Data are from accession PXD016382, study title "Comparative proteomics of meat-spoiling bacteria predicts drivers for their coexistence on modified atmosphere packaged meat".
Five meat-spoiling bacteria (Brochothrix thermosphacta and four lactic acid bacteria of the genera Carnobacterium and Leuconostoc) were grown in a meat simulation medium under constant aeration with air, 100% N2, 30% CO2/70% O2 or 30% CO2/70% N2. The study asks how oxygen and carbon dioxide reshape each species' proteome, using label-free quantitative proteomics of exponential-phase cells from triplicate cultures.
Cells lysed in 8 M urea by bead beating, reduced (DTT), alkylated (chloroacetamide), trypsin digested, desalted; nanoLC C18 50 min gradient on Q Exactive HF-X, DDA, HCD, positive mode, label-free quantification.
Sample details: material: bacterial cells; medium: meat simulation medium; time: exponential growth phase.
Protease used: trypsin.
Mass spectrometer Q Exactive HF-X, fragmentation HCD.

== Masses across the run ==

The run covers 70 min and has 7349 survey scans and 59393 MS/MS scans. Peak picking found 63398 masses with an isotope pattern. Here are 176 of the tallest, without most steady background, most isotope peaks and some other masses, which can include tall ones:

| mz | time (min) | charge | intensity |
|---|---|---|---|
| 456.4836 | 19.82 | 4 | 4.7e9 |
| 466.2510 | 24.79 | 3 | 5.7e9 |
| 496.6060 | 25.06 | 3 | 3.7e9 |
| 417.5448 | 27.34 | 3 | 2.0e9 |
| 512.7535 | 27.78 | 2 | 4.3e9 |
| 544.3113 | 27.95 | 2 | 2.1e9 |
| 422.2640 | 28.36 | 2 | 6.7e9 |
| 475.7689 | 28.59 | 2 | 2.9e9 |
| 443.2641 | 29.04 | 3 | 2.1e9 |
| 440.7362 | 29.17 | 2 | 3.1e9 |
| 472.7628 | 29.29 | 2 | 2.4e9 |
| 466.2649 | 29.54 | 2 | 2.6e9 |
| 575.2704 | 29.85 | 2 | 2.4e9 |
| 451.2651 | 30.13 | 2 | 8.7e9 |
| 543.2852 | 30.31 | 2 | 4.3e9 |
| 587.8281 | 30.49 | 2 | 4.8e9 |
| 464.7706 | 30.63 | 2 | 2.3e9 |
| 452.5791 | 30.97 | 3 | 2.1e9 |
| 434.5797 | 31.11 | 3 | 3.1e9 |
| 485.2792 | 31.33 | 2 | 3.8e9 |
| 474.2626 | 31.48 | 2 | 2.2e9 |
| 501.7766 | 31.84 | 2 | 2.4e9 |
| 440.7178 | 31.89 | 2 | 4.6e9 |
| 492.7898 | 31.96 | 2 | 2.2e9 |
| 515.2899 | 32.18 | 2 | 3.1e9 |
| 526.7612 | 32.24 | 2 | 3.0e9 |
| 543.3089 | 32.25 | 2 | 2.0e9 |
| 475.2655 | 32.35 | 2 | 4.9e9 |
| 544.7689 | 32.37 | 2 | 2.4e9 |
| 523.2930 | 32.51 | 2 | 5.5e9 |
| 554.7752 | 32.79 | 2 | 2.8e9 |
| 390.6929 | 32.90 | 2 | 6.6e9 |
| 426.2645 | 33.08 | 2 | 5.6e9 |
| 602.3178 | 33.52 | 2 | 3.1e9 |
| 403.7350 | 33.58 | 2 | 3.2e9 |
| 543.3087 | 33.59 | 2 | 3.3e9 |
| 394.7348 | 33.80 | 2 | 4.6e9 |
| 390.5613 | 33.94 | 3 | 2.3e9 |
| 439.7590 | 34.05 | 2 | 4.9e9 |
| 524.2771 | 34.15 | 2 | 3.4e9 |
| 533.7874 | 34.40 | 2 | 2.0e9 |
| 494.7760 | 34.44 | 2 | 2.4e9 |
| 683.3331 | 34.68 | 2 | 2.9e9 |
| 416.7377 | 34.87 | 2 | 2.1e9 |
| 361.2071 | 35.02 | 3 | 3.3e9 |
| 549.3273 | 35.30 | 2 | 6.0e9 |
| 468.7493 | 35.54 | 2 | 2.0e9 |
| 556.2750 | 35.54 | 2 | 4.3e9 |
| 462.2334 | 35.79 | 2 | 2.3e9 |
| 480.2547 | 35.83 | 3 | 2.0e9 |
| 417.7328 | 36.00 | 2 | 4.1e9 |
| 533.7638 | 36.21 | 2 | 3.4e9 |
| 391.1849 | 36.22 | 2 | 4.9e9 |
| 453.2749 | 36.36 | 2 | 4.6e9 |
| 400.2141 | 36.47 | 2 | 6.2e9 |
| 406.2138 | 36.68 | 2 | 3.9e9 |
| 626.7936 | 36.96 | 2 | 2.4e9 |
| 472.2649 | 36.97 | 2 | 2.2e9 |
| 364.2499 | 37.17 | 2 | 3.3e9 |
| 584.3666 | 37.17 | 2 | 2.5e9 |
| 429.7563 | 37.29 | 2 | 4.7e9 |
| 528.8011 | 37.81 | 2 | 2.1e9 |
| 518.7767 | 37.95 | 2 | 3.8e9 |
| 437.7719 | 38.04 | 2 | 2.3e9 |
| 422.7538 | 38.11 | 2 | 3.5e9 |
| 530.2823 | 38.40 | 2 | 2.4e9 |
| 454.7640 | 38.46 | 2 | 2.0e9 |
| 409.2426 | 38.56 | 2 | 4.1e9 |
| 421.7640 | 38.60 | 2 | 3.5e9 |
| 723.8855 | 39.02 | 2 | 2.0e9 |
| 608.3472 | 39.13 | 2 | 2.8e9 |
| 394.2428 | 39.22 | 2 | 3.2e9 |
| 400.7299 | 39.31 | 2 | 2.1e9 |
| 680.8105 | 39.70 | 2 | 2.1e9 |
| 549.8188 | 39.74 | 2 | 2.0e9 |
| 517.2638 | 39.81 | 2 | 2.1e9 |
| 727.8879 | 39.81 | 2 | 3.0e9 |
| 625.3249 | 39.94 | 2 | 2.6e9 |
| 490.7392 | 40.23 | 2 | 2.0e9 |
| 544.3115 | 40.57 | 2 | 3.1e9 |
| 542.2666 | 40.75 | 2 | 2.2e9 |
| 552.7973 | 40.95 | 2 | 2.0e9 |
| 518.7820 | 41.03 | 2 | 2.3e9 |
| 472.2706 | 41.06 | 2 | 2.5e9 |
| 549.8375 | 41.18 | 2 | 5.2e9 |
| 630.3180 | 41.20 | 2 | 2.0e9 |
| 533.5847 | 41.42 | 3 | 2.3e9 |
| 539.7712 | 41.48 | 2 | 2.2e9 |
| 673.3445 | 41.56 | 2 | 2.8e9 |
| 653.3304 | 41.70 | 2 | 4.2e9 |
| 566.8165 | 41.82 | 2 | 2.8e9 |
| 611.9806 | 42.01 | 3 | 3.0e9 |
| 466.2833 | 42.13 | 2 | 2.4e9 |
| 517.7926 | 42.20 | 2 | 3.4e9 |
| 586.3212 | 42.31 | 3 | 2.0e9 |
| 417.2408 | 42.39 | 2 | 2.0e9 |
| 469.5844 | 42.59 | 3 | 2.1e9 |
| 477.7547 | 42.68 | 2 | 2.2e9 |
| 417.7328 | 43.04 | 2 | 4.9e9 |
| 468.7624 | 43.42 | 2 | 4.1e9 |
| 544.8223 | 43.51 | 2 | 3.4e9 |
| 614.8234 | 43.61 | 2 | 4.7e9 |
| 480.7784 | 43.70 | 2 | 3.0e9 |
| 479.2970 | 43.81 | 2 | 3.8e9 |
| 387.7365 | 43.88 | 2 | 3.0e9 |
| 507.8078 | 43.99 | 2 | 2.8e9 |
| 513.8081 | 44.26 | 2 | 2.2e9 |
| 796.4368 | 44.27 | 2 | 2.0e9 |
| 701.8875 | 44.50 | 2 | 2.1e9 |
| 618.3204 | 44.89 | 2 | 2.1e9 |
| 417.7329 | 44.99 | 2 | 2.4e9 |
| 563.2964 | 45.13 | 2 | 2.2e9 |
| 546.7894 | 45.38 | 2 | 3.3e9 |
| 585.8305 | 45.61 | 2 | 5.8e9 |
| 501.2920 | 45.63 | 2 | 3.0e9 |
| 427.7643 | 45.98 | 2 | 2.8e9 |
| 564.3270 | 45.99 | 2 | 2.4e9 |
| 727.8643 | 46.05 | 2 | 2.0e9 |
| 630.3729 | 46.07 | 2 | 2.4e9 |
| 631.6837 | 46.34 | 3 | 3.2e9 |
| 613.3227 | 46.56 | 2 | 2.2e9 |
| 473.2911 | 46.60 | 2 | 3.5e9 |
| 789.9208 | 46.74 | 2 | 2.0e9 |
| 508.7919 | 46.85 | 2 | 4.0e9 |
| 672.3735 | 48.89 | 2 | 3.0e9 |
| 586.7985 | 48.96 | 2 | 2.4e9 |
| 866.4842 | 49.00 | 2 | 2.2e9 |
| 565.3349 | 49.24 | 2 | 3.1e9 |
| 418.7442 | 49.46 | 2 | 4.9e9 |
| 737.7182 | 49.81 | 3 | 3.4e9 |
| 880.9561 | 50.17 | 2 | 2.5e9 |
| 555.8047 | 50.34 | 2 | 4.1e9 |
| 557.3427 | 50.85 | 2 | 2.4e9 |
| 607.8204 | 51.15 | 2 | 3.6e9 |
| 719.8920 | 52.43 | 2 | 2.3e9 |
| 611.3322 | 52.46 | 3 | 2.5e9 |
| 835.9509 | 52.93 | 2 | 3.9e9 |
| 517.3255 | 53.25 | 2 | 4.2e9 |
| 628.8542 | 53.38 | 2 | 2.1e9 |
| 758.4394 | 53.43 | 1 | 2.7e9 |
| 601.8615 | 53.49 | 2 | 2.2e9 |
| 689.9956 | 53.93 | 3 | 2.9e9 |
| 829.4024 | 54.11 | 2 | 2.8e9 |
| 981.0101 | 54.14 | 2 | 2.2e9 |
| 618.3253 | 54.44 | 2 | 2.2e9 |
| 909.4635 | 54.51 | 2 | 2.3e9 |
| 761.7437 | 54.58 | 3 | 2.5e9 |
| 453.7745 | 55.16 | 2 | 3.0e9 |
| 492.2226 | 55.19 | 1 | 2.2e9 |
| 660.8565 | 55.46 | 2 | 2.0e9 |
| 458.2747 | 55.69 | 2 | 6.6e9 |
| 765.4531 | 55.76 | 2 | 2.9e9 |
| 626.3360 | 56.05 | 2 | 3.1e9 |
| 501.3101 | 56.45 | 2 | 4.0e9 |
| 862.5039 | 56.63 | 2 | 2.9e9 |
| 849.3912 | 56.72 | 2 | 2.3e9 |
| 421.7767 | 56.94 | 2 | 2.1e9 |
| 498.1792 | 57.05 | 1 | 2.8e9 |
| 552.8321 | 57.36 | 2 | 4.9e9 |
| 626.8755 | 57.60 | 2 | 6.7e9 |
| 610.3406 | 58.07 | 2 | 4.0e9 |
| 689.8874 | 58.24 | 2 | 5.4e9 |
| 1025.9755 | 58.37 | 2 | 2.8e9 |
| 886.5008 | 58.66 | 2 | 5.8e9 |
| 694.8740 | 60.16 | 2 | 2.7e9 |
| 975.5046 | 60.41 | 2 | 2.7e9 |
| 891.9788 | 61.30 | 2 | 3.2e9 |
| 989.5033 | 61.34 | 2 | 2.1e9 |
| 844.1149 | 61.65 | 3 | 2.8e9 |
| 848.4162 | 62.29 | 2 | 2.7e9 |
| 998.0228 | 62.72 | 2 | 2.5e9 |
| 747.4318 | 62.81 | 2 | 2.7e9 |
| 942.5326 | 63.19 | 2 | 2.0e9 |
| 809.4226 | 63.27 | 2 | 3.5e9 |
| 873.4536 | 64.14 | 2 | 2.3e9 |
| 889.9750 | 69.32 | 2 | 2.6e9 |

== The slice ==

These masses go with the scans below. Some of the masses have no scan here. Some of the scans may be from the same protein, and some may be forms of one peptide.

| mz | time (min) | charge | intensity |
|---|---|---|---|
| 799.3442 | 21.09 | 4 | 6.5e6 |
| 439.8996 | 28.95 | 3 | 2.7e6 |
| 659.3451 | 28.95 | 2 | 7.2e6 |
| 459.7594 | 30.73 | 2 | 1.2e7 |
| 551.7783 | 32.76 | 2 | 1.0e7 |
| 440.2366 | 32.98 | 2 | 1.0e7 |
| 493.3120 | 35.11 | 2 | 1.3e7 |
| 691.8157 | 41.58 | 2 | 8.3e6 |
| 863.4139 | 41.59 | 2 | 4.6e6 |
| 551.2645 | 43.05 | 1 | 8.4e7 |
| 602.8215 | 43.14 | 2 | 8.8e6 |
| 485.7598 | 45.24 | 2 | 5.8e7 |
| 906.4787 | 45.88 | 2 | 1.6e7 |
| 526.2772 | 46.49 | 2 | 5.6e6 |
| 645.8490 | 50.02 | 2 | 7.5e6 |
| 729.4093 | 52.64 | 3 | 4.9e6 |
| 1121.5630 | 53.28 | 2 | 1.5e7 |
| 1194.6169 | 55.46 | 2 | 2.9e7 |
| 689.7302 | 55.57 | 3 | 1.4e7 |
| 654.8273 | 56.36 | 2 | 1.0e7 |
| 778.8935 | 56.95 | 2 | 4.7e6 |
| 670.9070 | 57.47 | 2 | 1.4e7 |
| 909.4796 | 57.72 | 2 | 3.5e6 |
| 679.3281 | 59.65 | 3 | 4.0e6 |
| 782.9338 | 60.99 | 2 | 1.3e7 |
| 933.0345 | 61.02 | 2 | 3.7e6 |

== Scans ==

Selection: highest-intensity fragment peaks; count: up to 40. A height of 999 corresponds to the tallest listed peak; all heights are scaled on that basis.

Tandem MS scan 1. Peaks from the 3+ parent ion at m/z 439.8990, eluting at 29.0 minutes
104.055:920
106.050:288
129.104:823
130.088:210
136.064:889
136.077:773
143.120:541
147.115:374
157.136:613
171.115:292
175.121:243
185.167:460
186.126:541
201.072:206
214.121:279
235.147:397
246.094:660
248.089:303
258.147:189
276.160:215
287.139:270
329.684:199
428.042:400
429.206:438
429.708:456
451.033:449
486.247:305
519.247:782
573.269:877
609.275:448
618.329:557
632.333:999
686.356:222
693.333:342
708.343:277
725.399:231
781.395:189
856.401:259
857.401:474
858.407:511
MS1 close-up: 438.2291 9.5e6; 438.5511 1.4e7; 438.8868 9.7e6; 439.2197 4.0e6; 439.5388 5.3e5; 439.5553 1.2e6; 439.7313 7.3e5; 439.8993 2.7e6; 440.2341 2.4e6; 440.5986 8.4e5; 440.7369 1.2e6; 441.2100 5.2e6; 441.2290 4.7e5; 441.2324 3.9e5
Labelled peaks:
y1-H2O	129.104
y1-NH3	130.088
y1	147.115
y2-H2O	258.147
y2	276.160
b5^2	287.139
y8-NH3^2	486.247
y4	519.247
b5	573.269
y5	632.333
b6	686.356
Assignment: SKNQDILNEEK
Estimated confidence: 0.99

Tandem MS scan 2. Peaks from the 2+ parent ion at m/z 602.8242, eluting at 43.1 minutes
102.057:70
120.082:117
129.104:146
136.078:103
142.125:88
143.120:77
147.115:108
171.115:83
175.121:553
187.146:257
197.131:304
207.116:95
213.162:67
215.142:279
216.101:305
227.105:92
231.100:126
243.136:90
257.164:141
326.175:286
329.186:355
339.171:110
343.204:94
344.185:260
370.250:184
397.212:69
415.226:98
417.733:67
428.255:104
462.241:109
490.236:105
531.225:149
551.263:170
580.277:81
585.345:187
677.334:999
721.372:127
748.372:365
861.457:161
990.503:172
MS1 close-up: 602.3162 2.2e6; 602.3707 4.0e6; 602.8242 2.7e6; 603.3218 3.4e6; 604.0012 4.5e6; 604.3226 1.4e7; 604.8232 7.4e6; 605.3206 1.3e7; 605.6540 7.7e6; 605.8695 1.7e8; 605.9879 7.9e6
Labelled peaks:
E immonium	102.057
F immonium	120.082
y1-H2O	129.104
y1	147.115
a2	187.146
b2-H2O	197.131
b2	215.142
internal-TE	231.100
internal-EL	243.136
b3-H2O	326.175
y6^2	339.171
b3	344.185
internal-TELA	415.226
internal-PGNFD	531.225
y5	580.277
y6	677.334
y7	748.372
y8	861.457
y9	990.503
Assignment: LTELAPGNFDK
Estimated confidence: 0.99

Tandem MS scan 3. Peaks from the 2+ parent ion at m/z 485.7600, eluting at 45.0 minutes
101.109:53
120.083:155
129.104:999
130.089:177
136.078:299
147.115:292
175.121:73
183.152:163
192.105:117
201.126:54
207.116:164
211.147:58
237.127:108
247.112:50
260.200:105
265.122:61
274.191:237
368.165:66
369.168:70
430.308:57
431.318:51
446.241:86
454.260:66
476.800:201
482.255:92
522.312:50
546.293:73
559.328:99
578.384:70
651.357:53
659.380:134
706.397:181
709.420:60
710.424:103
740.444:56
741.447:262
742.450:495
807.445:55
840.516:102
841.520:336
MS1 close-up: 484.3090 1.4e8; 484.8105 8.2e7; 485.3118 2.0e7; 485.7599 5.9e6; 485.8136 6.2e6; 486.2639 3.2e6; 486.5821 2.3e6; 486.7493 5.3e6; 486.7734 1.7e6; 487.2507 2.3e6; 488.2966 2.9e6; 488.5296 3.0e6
Labelled peaks:
F immonium	120.083
Y immonium	136.078
y1	175.121
a2	237.127
b2-H2O	247.112
b2	265.122
y2	274.191
y4	446.241
y5	559.328
y6	706.397
y7	807.445
Assignment: YTFIGDVR
Estimated confidence: 0.99

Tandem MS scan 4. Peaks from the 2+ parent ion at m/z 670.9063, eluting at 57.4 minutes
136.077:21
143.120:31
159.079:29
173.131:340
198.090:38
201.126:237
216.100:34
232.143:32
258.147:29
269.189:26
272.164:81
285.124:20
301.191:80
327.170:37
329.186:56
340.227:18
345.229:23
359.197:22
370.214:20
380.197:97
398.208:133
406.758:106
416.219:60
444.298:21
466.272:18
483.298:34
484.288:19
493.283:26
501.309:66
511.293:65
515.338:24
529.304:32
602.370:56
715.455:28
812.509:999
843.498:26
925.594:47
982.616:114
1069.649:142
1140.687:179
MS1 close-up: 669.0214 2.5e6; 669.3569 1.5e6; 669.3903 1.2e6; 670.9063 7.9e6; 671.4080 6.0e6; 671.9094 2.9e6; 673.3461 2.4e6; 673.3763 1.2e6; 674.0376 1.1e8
Labelled peaks:
internal-AS	159.079
a2	173.131
internal-ASG-H2O	198.090
b2	201.126
internal-ASG	216.100
y2	232.143
internal-SGL	258.147
b3	272.164
internal-IASG	329.186
y3	345.229
b4	359.197
b5-H2O	398.208
y8^2	406.758
b5	416.219
y4	444.298
y10-NH3^2	483.298
a6	501.309
b6-H2O	511.293
y5	515.338
b6	529.304
y6	602.370
y7	715.455
y8	812.509
y9	925.594
y10	982.616
y11	1069.649
y12	1140.687
Assignment: SIASGLPLSAVIGR
Estimated confidence: 0.99

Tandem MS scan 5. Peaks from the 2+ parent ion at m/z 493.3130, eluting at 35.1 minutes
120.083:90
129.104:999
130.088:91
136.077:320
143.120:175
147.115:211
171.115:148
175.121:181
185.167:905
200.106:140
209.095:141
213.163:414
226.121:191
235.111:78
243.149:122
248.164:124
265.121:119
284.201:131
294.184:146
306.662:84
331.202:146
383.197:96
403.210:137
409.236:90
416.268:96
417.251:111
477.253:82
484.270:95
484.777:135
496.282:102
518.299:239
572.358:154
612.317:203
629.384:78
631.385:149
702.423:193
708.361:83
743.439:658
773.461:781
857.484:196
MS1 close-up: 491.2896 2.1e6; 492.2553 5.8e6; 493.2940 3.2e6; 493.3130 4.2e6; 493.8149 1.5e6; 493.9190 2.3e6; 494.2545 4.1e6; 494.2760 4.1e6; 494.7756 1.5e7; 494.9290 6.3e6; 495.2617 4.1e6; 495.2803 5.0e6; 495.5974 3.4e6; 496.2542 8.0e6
Labelled peaks:
y1-H2O	129.104
y1-NH3	130.088
y1	147.115
a2	185.167
b2	213.163
b3	284.201
y4	417.251
y5	518.299
y6	631.385
y7	702.423
y8	773.461
Assignment: IVAAITAQAK
Estimated confidence: 0.99

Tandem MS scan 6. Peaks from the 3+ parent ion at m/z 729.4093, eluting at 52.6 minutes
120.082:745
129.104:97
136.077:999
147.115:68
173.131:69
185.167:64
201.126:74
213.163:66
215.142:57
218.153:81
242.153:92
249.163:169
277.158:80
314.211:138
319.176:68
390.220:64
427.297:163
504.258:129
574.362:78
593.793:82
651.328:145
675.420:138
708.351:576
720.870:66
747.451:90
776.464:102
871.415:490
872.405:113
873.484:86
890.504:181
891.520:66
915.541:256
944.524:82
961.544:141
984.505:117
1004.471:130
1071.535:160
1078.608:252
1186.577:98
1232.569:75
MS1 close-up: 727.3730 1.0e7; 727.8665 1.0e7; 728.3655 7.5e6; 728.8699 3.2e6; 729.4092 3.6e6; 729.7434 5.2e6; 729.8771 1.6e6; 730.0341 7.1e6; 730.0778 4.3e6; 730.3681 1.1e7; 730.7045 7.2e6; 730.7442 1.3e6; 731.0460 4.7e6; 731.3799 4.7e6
Labelled peaks:
F immonium	120.082
y1-H2O	129.104
Y immonium	136.077
y1	147.115
y2-NH3	201.126
y2	218.153
internal-IQ	242.153
y3-NH3	314.211
y6	574.362
b6	747.451
y8	776.464
y9-NH3	873.484
y9	890.504
b8	915.541
y10-NH3	944.524
y10	961.544
b9	1078.608
Assignment: KLIQYTPAYFANTTTAALAK
Estimated confidence: 0.90
Apparently also in the isolation window: YLNFHNSQISLYGFNASGR, 3+, precursor 730.04. Ions: b2 277.158, y3 319.176, y5 504.258, y6 651.328, y7 708.351, y8 871.415, y9 984.505, b8 1004.471, y10 1071.535

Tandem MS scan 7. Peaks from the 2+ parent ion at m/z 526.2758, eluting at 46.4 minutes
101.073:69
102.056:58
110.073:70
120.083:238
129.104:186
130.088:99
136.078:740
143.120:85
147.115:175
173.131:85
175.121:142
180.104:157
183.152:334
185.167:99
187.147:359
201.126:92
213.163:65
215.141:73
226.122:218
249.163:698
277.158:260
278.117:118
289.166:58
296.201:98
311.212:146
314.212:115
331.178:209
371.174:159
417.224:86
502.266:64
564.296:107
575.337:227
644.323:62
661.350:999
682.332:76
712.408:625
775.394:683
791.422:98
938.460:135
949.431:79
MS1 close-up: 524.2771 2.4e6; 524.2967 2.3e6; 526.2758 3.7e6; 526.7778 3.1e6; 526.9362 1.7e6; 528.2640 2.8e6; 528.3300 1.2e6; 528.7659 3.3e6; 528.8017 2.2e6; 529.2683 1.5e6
Labelled peaks:
Q immonium	101.073
F immonium	120.083
Y immonium	136.078
y1	175.121
a2	249.163
b2	277.158
internal-YN	278.117
y2	289.166
y5^2	331.178
y3	417.224
y4	564.296
y5-NH3	644.323
y5	661.350
y6	775.394
y7	938.460
Assignment: LYNPFQNR
Estimated confidence: 0.99

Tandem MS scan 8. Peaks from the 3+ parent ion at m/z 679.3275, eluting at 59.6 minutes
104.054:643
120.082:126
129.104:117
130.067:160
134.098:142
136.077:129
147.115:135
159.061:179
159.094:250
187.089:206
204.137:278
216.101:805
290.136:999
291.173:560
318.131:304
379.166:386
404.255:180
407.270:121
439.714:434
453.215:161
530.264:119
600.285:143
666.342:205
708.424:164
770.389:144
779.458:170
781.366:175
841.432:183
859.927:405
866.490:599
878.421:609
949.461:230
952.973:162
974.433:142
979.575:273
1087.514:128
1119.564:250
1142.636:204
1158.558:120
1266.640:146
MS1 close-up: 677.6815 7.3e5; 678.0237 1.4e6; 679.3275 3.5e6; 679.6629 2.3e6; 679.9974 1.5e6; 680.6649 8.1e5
Labelled peaks:
M immonium	104.054
F immonium	120.082
y1-H2O	129.104
y1	147.115
W immonium	159.094
y2	204.137
a2	290.136
b2	318.131
y4	404.255
y8^2	439.714
internal-SIDH	453.215
y6	666.342
y7	781.366
y16^2	859.927
y8	878.421
y9	949.461
y17^2	952.973
b8	974.433
b9	1087.514
y11	1119.564
b10	1158.558
y12	1266.640
Assignment: MWSIDHFGIAPDMMSIGK
Estimated confidence: 0.99

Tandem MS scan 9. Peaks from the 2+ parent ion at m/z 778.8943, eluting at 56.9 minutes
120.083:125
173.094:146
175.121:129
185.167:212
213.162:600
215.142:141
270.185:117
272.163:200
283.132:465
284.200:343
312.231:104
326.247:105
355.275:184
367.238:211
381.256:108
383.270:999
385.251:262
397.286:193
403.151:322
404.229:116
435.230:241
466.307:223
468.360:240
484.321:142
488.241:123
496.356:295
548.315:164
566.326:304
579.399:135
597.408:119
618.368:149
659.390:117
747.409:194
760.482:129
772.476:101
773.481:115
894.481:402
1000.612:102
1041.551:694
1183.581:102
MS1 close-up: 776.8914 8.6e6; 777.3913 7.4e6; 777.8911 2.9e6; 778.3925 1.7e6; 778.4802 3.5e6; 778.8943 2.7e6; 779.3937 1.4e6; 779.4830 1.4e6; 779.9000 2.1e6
Labelled peaks:
F immonium	120.083
b2	173.094
y1	175.121
b4	403.151
y3	404.229
y5	618.368
y6	747.409
y7	894.481
y8	1041.551
Assignment: ATDDIFFETITQR
Estimated confidence: 0.99

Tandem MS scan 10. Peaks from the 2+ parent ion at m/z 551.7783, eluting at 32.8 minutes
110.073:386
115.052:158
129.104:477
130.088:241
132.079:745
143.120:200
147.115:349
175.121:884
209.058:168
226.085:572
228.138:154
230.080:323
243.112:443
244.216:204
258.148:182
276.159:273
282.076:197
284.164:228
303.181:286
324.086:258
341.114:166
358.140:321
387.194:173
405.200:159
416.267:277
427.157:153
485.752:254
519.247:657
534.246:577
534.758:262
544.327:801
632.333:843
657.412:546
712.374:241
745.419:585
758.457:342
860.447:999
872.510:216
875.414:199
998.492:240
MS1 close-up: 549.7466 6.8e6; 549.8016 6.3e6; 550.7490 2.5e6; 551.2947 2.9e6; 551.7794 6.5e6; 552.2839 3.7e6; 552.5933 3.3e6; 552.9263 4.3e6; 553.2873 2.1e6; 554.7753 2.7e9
Against scan 1, this peptide measures about 215.13 Da lighter. Shared peaks include that scan's y1, y2, y4 and y5. Shifted by that mass: that scan's b5 to 358.140 (b3 here).
Labelled peaks:
y1-H2O	129.104
y1-NH3	130.088
y1	147.115
b2-NH3	226.085
internal-LN	228.138
b2	243.112
y2-H2O	258.148
y2	276.159
b3-NH3	341.114
b3	358.140
y3-H2O	387.194
y3	405.200
y8-H2O^2	485.752
y4	519.247
y5	632.333
y6	745.419
y7	860.447
Assignment: NQDILNEEK
Estimated confidence: 0.99
Apparently also in the isolation window: DNNTIQIQR, 2+, precursor 551.29. Ions: y1 175.121, b2 230.080, y2 303.181, y3 416.267, y4 544.327, y5 657.412, y6 758.457, y7 872.510

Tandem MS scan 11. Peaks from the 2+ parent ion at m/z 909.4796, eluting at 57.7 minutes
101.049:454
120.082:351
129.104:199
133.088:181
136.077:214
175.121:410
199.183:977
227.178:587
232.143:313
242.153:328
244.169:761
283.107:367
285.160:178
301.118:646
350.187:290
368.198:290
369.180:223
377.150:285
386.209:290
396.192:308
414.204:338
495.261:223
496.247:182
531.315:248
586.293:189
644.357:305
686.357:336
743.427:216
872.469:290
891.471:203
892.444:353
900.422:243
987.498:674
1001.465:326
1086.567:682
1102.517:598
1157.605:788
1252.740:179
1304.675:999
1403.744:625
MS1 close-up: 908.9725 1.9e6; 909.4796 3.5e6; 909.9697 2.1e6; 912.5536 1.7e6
Labelled peaks:
F immonium	120.082
y1	175.121
y2	232.143
b3-H2O	283.107
internal-NGI	285.160
b3	301.118
a4	386.209
b4-H2O	396.192
b4	414.204
b5-H2O	495.261
b5-NH3	496.247
y6	644.357
y7	743.427
y8	872.469
y9	987.498
y10	1086.567
y11	1157.605
y12	1304.675
y13	1403.744
Assignment: ENGIVFAVDEVNQGLGR isolated at M+1
Estimated confidence: 0.99

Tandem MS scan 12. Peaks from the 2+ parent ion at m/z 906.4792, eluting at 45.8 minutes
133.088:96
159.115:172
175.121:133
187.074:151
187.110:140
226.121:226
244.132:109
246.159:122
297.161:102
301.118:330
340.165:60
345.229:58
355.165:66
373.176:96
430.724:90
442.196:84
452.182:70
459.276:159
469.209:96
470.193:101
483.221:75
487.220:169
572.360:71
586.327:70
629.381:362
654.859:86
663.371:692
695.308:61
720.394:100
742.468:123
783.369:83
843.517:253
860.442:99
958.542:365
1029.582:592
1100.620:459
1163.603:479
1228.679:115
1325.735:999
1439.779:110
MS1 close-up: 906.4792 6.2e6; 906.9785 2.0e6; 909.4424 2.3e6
Labelled peaks:
a2	159.115
y1	175.121
internal-GE	187.074
b2	187.110
b3-H2O	226.121
b3	244.132
y2	246.159
internal-PQA	297.161
internal-GEN	301.118
internal-NPQ	340.165
y3	345.229
b4-H2O	355.165
b4	373.176
y4	459.276
b5-H2O	469.209
b5-NH3	470.193
b5	487.220
y5	572.360
y6	629.381
y13-NH3^2	654.859
y13^2	663.371
b7-NH3	695.308
y14^2	720.394
y7	742.468
b8	783.369
y8	843.517
y9	958.542
y10	1029.582
y11	1100.620
y12	1228.679
y13	1325.735
y14	1439.779
Assignment: SVGENPQAADTLGLNVAR
Estimated confidence: 0.99

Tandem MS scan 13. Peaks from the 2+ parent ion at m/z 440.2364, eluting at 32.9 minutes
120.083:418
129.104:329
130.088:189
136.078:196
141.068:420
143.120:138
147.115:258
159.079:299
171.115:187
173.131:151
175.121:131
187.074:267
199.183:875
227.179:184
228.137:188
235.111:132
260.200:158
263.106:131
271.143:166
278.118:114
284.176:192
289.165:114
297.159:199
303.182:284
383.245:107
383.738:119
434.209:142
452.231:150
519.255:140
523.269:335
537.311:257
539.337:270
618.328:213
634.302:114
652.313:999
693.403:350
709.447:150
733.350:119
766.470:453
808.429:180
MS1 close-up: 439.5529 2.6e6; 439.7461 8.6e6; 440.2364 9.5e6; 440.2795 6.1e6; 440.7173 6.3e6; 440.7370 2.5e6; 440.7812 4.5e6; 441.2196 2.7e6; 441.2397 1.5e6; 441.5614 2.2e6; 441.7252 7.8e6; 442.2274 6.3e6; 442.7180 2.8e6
Labelled peaks:
y1-H2O	129.104
y1-NH3	130.088
Y immonium	136.078
y1	147.115
a2	159.079
b2	187.074
y2	260.200
internal-GVN	271.143
internal-GVNY	434.209
y4	537.311
y6	693.403
y7	808.429
Assignment: ADGVNYIK
Estimated confidence: 0.99

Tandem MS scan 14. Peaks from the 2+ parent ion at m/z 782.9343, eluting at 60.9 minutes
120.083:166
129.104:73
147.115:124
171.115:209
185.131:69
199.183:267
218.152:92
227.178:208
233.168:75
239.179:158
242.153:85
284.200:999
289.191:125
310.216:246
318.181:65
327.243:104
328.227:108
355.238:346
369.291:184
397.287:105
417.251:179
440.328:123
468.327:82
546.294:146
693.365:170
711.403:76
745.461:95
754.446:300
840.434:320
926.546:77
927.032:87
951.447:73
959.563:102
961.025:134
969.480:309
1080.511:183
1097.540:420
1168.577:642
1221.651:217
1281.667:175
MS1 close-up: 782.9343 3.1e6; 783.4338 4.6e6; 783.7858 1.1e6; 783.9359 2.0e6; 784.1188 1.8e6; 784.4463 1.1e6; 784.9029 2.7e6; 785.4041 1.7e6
Labelled peaks:
F immonium	120.083
y1-H2O	129.104
y1	147.115
b2	171.115
internal-LA	185.131
internal-LL-CO	199.183
y2	218.152
internal-LL	227.178
b3	284.200
y3	289.191
internal-GLLA	355.238
a4	369.291
b4	397.287
y4	417.251
a5	440.328
b5	468.327
y5	546.294
y6	693.365
y7	840.434
y8	969.480
y9-NH3	1080.511
y9	1097.540
y10	1168.577
y11	1281.667
Assignment: LGLLAQEFFEQAAK
Estimated confidence: 0.99

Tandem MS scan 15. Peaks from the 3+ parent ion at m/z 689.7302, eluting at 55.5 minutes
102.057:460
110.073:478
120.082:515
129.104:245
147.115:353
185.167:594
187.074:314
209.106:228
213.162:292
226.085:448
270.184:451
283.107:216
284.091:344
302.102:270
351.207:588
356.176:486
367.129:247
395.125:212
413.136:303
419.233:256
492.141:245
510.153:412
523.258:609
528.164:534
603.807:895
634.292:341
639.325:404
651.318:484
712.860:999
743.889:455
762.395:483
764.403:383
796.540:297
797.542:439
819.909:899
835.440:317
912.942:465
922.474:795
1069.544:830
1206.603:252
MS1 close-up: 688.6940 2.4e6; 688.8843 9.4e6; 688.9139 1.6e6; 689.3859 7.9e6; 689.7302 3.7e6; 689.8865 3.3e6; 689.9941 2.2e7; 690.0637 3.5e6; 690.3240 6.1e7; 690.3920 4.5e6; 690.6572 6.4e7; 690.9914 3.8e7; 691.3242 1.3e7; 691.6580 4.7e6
Labelled peaks:
E immonium	102.057
H immonium	110.073
F immonium	120.082
y1-H2O	129.104
y1	147.115
a2	185.167
b2	213.162
b3	270.184
y13^2	743.889
Assignment: VIGVLVPTTHTNFADEIIK
Estimated confidence: 0.90
Apparently also in the isolation window: ENGEDVFAHFSAIQGDGFK, 3+, precursor 689.99. Ions: y3 351.207, y5 523.258, y6 651.318, y7 764.403, y8 835.440, y9 922.474, y10 1069.544, y11 1206.603

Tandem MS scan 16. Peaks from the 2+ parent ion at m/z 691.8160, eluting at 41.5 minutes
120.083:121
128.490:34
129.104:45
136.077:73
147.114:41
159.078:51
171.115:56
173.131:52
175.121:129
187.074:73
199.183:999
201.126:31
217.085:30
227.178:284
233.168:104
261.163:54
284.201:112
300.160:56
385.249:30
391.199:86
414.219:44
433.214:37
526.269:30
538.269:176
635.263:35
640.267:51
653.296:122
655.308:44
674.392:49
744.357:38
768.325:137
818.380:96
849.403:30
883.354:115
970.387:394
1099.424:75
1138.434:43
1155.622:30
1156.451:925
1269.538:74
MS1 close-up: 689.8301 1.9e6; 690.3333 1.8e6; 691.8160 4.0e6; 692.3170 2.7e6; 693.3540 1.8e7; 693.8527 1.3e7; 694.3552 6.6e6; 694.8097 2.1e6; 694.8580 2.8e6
Labelled peaks:
F immonium	120.083
internal-GE-CO	159.078
internal-LG	171.115
y1	175.121
internal-GE	187.074
a2	199.183
internal-ES	217.085
b2	227.178
b3	284.201
internal-LGE	300.160
y3	391.199
y4	538.269
y5	653.296
y6	768.325
y7	883.354
y8	970.387
y9	1099.424
y10-H2O	1138.434
y10	1156.451
y11	1269.538
Assignment: LLGESDDDFSER
Estimated confidence: 0.99

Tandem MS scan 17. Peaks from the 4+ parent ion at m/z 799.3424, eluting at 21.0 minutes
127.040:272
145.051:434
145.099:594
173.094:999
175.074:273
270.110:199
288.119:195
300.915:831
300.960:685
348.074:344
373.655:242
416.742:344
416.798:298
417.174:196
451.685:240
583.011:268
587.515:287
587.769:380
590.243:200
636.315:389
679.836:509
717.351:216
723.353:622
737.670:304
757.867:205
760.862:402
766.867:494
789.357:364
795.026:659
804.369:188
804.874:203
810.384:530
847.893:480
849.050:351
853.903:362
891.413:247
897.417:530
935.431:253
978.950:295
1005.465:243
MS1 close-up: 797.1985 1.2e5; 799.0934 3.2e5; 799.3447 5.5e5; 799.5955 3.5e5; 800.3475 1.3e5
Labelled peaks: no assignments
Assignment: no confident match

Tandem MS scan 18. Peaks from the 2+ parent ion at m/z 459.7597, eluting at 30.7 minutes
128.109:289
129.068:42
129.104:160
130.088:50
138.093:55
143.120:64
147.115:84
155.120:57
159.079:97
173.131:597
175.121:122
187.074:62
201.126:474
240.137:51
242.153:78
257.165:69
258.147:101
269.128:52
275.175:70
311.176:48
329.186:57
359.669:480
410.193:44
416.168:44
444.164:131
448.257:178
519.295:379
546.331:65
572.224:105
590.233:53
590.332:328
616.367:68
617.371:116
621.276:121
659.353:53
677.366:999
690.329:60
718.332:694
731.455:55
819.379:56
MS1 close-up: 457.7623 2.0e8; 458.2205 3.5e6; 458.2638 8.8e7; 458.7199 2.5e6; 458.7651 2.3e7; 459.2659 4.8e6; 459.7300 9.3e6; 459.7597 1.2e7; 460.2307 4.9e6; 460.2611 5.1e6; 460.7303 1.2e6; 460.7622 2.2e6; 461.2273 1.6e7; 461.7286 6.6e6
Labelled peaks:
b2	129.068
y1	175.121
internal-GIS-H2O	240.137
b3	242.153
internal-GIS	258.147
b4-H2O	311.176
b4	329.186
y4	448.257
y5	519.295
y6	590.332
y7-H2O	659.353
y7	677.366
Assignment: AGISAASVSR
Estimated confidence: 0.99

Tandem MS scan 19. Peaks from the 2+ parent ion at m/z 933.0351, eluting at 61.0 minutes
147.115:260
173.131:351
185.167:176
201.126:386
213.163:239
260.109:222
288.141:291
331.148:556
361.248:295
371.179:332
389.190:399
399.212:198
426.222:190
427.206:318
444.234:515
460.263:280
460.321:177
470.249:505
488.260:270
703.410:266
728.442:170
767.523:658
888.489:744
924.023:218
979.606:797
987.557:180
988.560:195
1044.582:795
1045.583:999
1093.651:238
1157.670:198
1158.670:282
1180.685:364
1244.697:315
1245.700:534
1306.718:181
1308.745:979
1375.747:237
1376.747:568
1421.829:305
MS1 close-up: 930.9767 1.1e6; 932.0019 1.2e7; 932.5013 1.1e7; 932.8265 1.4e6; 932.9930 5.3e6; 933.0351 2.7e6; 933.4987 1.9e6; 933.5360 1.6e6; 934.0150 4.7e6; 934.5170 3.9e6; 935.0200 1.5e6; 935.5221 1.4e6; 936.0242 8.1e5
Labelled peaks:
b2	260.109
b3	331.148
b4-H2O	426.222
b4-NH3	427.206
b4	444.234
y7	767.523
precursor-H2O^2	924.023
y9	979.606
y10	1093.651
y11	1180.685
y13	1308.745
y14	1421.829
Assignment: QMALIGASNPDPIVAVLR
Estimated confidence: 0.90
Apparently also in the isolation window: SIMGVMSLGVGQGADVTIK, 2+, precursor 932.00. Ions: y1 147.115, b2 201.126, y3 361.248, b4 389.190, y4 460.321, b5 488.260, y7 703.410, y9 888.489, y10 987.557, y11 1044.582, y12 1157.670, y13 1244.697, y14 1375.747

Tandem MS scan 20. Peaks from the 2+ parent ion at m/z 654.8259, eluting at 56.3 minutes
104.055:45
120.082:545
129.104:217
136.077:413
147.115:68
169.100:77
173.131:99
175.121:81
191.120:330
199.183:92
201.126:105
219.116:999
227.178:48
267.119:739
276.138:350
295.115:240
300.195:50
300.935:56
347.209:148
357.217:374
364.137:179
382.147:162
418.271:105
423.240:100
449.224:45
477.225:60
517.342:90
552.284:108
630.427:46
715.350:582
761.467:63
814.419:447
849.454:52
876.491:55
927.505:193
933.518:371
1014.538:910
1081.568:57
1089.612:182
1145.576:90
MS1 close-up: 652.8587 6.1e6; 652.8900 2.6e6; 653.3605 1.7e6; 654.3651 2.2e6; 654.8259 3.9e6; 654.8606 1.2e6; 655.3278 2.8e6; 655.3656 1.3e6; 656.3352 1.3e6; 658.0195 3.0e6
Labelled peaks:
M immonium	104.055
F immonium	120.082
Y immonium	136.077
internal-SL-CO	173.131
y1	175.121
internal-SL	201.126
a2	267.119
b2	295.115
internal-SLV	300.195
b3-H2O	364.137
b3	382.147
y3	423.240
b4-H2O	477.225
y4	552.284
y5	715.350
y6	814.419
y7	927.505
y8	1014.538
y9	1145.576
Assignment: YMSLVYEFTR
Estimated confidence: 0.99
Apparently also in the isolation window: FAGVGDMIVATVK, 2+, precursor 654.36. Ions: y1 147.115, b2 219.116, b3 276.138, y4 418.271, y5 517.342, y6 630.427, y7 761.467, y8 876.491, y9 933.518, y11 1089.612

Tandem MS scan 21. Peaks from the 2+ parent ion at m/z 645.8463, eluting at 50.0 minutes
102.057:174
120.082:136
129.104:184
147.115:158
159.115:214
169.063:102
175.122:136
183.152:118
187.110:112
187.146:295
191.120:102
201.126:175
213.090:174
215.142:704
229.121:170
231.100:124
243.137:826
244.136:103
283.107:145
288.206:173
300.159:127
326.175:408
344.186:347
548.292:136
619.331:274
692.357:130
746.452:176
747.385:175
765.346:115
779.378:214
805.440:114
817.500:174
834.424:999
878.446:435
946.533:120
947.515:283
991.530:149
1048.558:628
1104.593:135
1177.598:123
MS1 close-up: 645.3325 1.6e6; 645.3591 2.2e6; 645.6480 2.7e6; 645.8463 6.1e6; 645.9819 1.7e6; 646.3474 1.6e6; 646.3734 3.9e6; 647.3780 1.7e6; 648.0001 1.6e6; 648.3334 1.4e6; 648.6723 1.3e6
Labelled peaks:
E immonium	102.057
y1	175.122
internal-IS	201.126
internal-ET-H2O	213.090
a2	215.142
internal-ET	231.100
b2	243.137
y2	288.206
b3-H2O	326.175
b3	344.186
y4	548.292
y5	619.331
y6	747.385
y7	834.424
y8	947.515
y9	1048.558
y10	1177.598
Assignment: IETISQAMELR
Estimated confidence: 0.99

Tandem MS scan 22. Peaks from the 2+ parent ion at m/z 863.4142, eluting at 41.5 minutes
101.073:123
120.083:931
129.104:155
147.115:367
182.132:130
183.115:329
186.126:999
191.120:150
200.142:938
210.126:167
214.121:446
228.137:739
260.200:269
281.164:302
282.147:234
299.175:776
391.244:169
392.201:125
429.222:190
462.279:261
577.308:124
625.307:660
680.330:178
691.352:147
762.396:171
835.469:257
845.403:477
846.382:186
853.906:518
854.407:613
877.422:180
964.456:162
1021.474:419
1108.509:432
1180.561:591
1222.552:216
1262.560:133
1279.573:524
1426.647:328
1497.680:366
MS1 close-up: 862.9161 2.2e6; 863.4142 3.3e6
Labelled peaks:
a1	101.073
F immonium	120.083
y1-H2O	129.104
y1	147.115
a2	200.142
b2-H2O	210.126
b2	228.137
y2	260.200
b3-H2O	281.164
b3-NH3	282.147
b3	299.175
y3	391.244
b4-NH3	429.222
y4	462.279
y5	577.308
y6	691.352
y7	762.396
precursor-H2O^2	853.906
precursor-H2O^2 isotope	854.407
y8	877.422
y9	964.456
y10	1021.474
y11	1108.509
y12	1222.552
y13-NH3	1262.560
y13	1279.573
y14	1426.647
y15	1497.680
Assignment: QVAFGNSGSDANDAMIK isolated at M+1
Estimated confidence: 0.99

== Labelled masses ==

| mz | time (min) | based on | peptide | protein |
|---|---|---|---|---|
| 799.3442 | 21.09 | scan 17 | no label | - |
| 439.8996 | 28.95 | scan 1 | SKNQDILNEEK | 4-aminobutyrate aminotransferase (A0A9Q3SUY0) |
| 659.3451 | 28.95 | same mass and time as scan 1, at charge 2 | SKNQDILNEEK | 4-aminobutyrate aminotransferase (A0A9Q3SUY0) |
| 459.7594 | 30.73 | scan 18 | AGISAASVSR | Catabolite control protein A (A0ABM9V128) |
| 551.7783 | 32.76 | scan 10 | NQDILNEEK | 4-aminobutyrate aminotransferase (A0A9Q3SUY0) |
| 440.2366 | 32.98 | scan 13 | ADGVNYIK | Unspecified monosaccharide ABC transport system, permease component 2 (A0ABM9V545) |
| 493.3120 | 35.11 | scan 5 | IVAAITAQAK | 4-aminobutyrate aminotransferase (A0A9Q3SUY0) |
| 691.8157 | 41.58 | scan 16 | LLGESDDDFSER | 4-aminobutyrate aminotransferase (A0A9Q3SUY0) |
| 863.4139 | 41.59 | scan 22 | QVAFGNSGSDANDAMIK isolated at M+1 | 4-aminobutyrate aminotransferase (A0A9Q3SUY0) |
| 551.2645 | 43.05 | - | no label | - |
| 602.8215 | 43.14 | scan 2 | LTELAPGNFDK | 4-aminobutyrate aminotransferase (A0A9Q3SUY0) |
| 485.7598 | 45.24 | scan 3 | YTFIGDVR | 4-aminobutyrate aminotransferase (A0A9Q3SUY0) |
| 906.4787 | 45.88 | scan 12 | SVGENPQAADTLGLNVAR | Unspecified monosaccharide ABC transport system, permease component 2 (A0ABM9V545) |
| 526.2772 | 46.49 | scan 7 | LYNPFQNR | Transmembrane component MtsC of energizing module of methionine-regulated ECF transporter (A0ABP2BBU3) |
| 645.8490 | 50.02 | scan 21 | IETISQAMELR | Transmembrane component MtsC of energizing module of methionine-regulated ECF transporter (A0ABP2BBU3) |
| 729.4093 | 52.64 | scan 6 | KLIQYTPAYFANTTTAALAK | 4-aminobutyrate aminotransferase (A0A9Q3SUY0) |
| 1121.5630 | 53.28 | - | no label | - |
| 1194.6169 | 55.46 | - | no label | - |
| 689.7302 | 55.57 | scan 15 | VIGVLVPTTHTNFADEIIK | Catabolite control protein A (A0ABM9V128) |
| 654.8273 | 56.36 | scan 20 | YMSLVYEFTR | 4-aminobutyrate aminotransferase (A0A9Q3SUY0) |
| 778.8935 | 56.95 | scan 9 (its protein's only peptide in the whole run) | ATDDIFFETITQR | TetR/AcrR family transcriptional regulator (A0A9Q3XT91) (rests on one peptide) |
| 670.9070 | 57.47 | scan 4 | SIASGLPLSAVIGR | 4-aminobutyrate aminotransferase (A0A9Q3SUY0) |
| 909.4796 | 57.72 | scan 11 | ENGIVFAVDEVNQGLGR isolated at M+1 | 4-aminobutyrate aminotransferase (A0A9Q3SUY0) |
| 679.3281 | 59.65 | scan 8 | MWSIDHFGIAPDMMSIGK | 4-aminobutyrate aminotransferase (A0A9Q3SUY0) |
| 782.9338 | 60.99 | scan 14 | LGLLAQEFFEQAAK | 4-aminobutyrate aminotransferase (A0A9Q3SUY0) |
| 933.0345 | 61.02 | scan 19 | QMALIGASNPDPIVAVLR | Catabolite control protein A (A0ABM9V128) |

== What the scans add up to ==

- Scans 1, 2, 3, 4, 5, 6, 8, 10, 11, 14, 16, 20 and 22: 13 peptides of 4-aminobutyrate aminotransferase (C122C_1960, A0A9Q3SUY0). These scans cover residues 2-12, 63-92, 94-121, 179-190, 229-255, 259-290, 335-348 and 350-357 of its 444 residues.
- Scans 7 and 21: 2 peptides of Transmembrane component MtsC of energizing module of methionine-regulated ECF transporter (C122C_1588, A0ABP2BBU3). These scans cover residues 216-226 and 271-278 of its 278 residues.
- Scans 12 and 13: 2 peptides of Unspecified monosaccharide ABC transport system, permease component 2 (C122C_1067, A0ABM9V545). These scans cover residues 183-200 and 309-316 of its 318 residues.
- Scans 15, 18 and 19: 3 peptides of Catabolite control protein A (C122C_0561, A0ABM9V128). These scans cover residues 12-21, 62-80 and 178-195 of its 330 residues.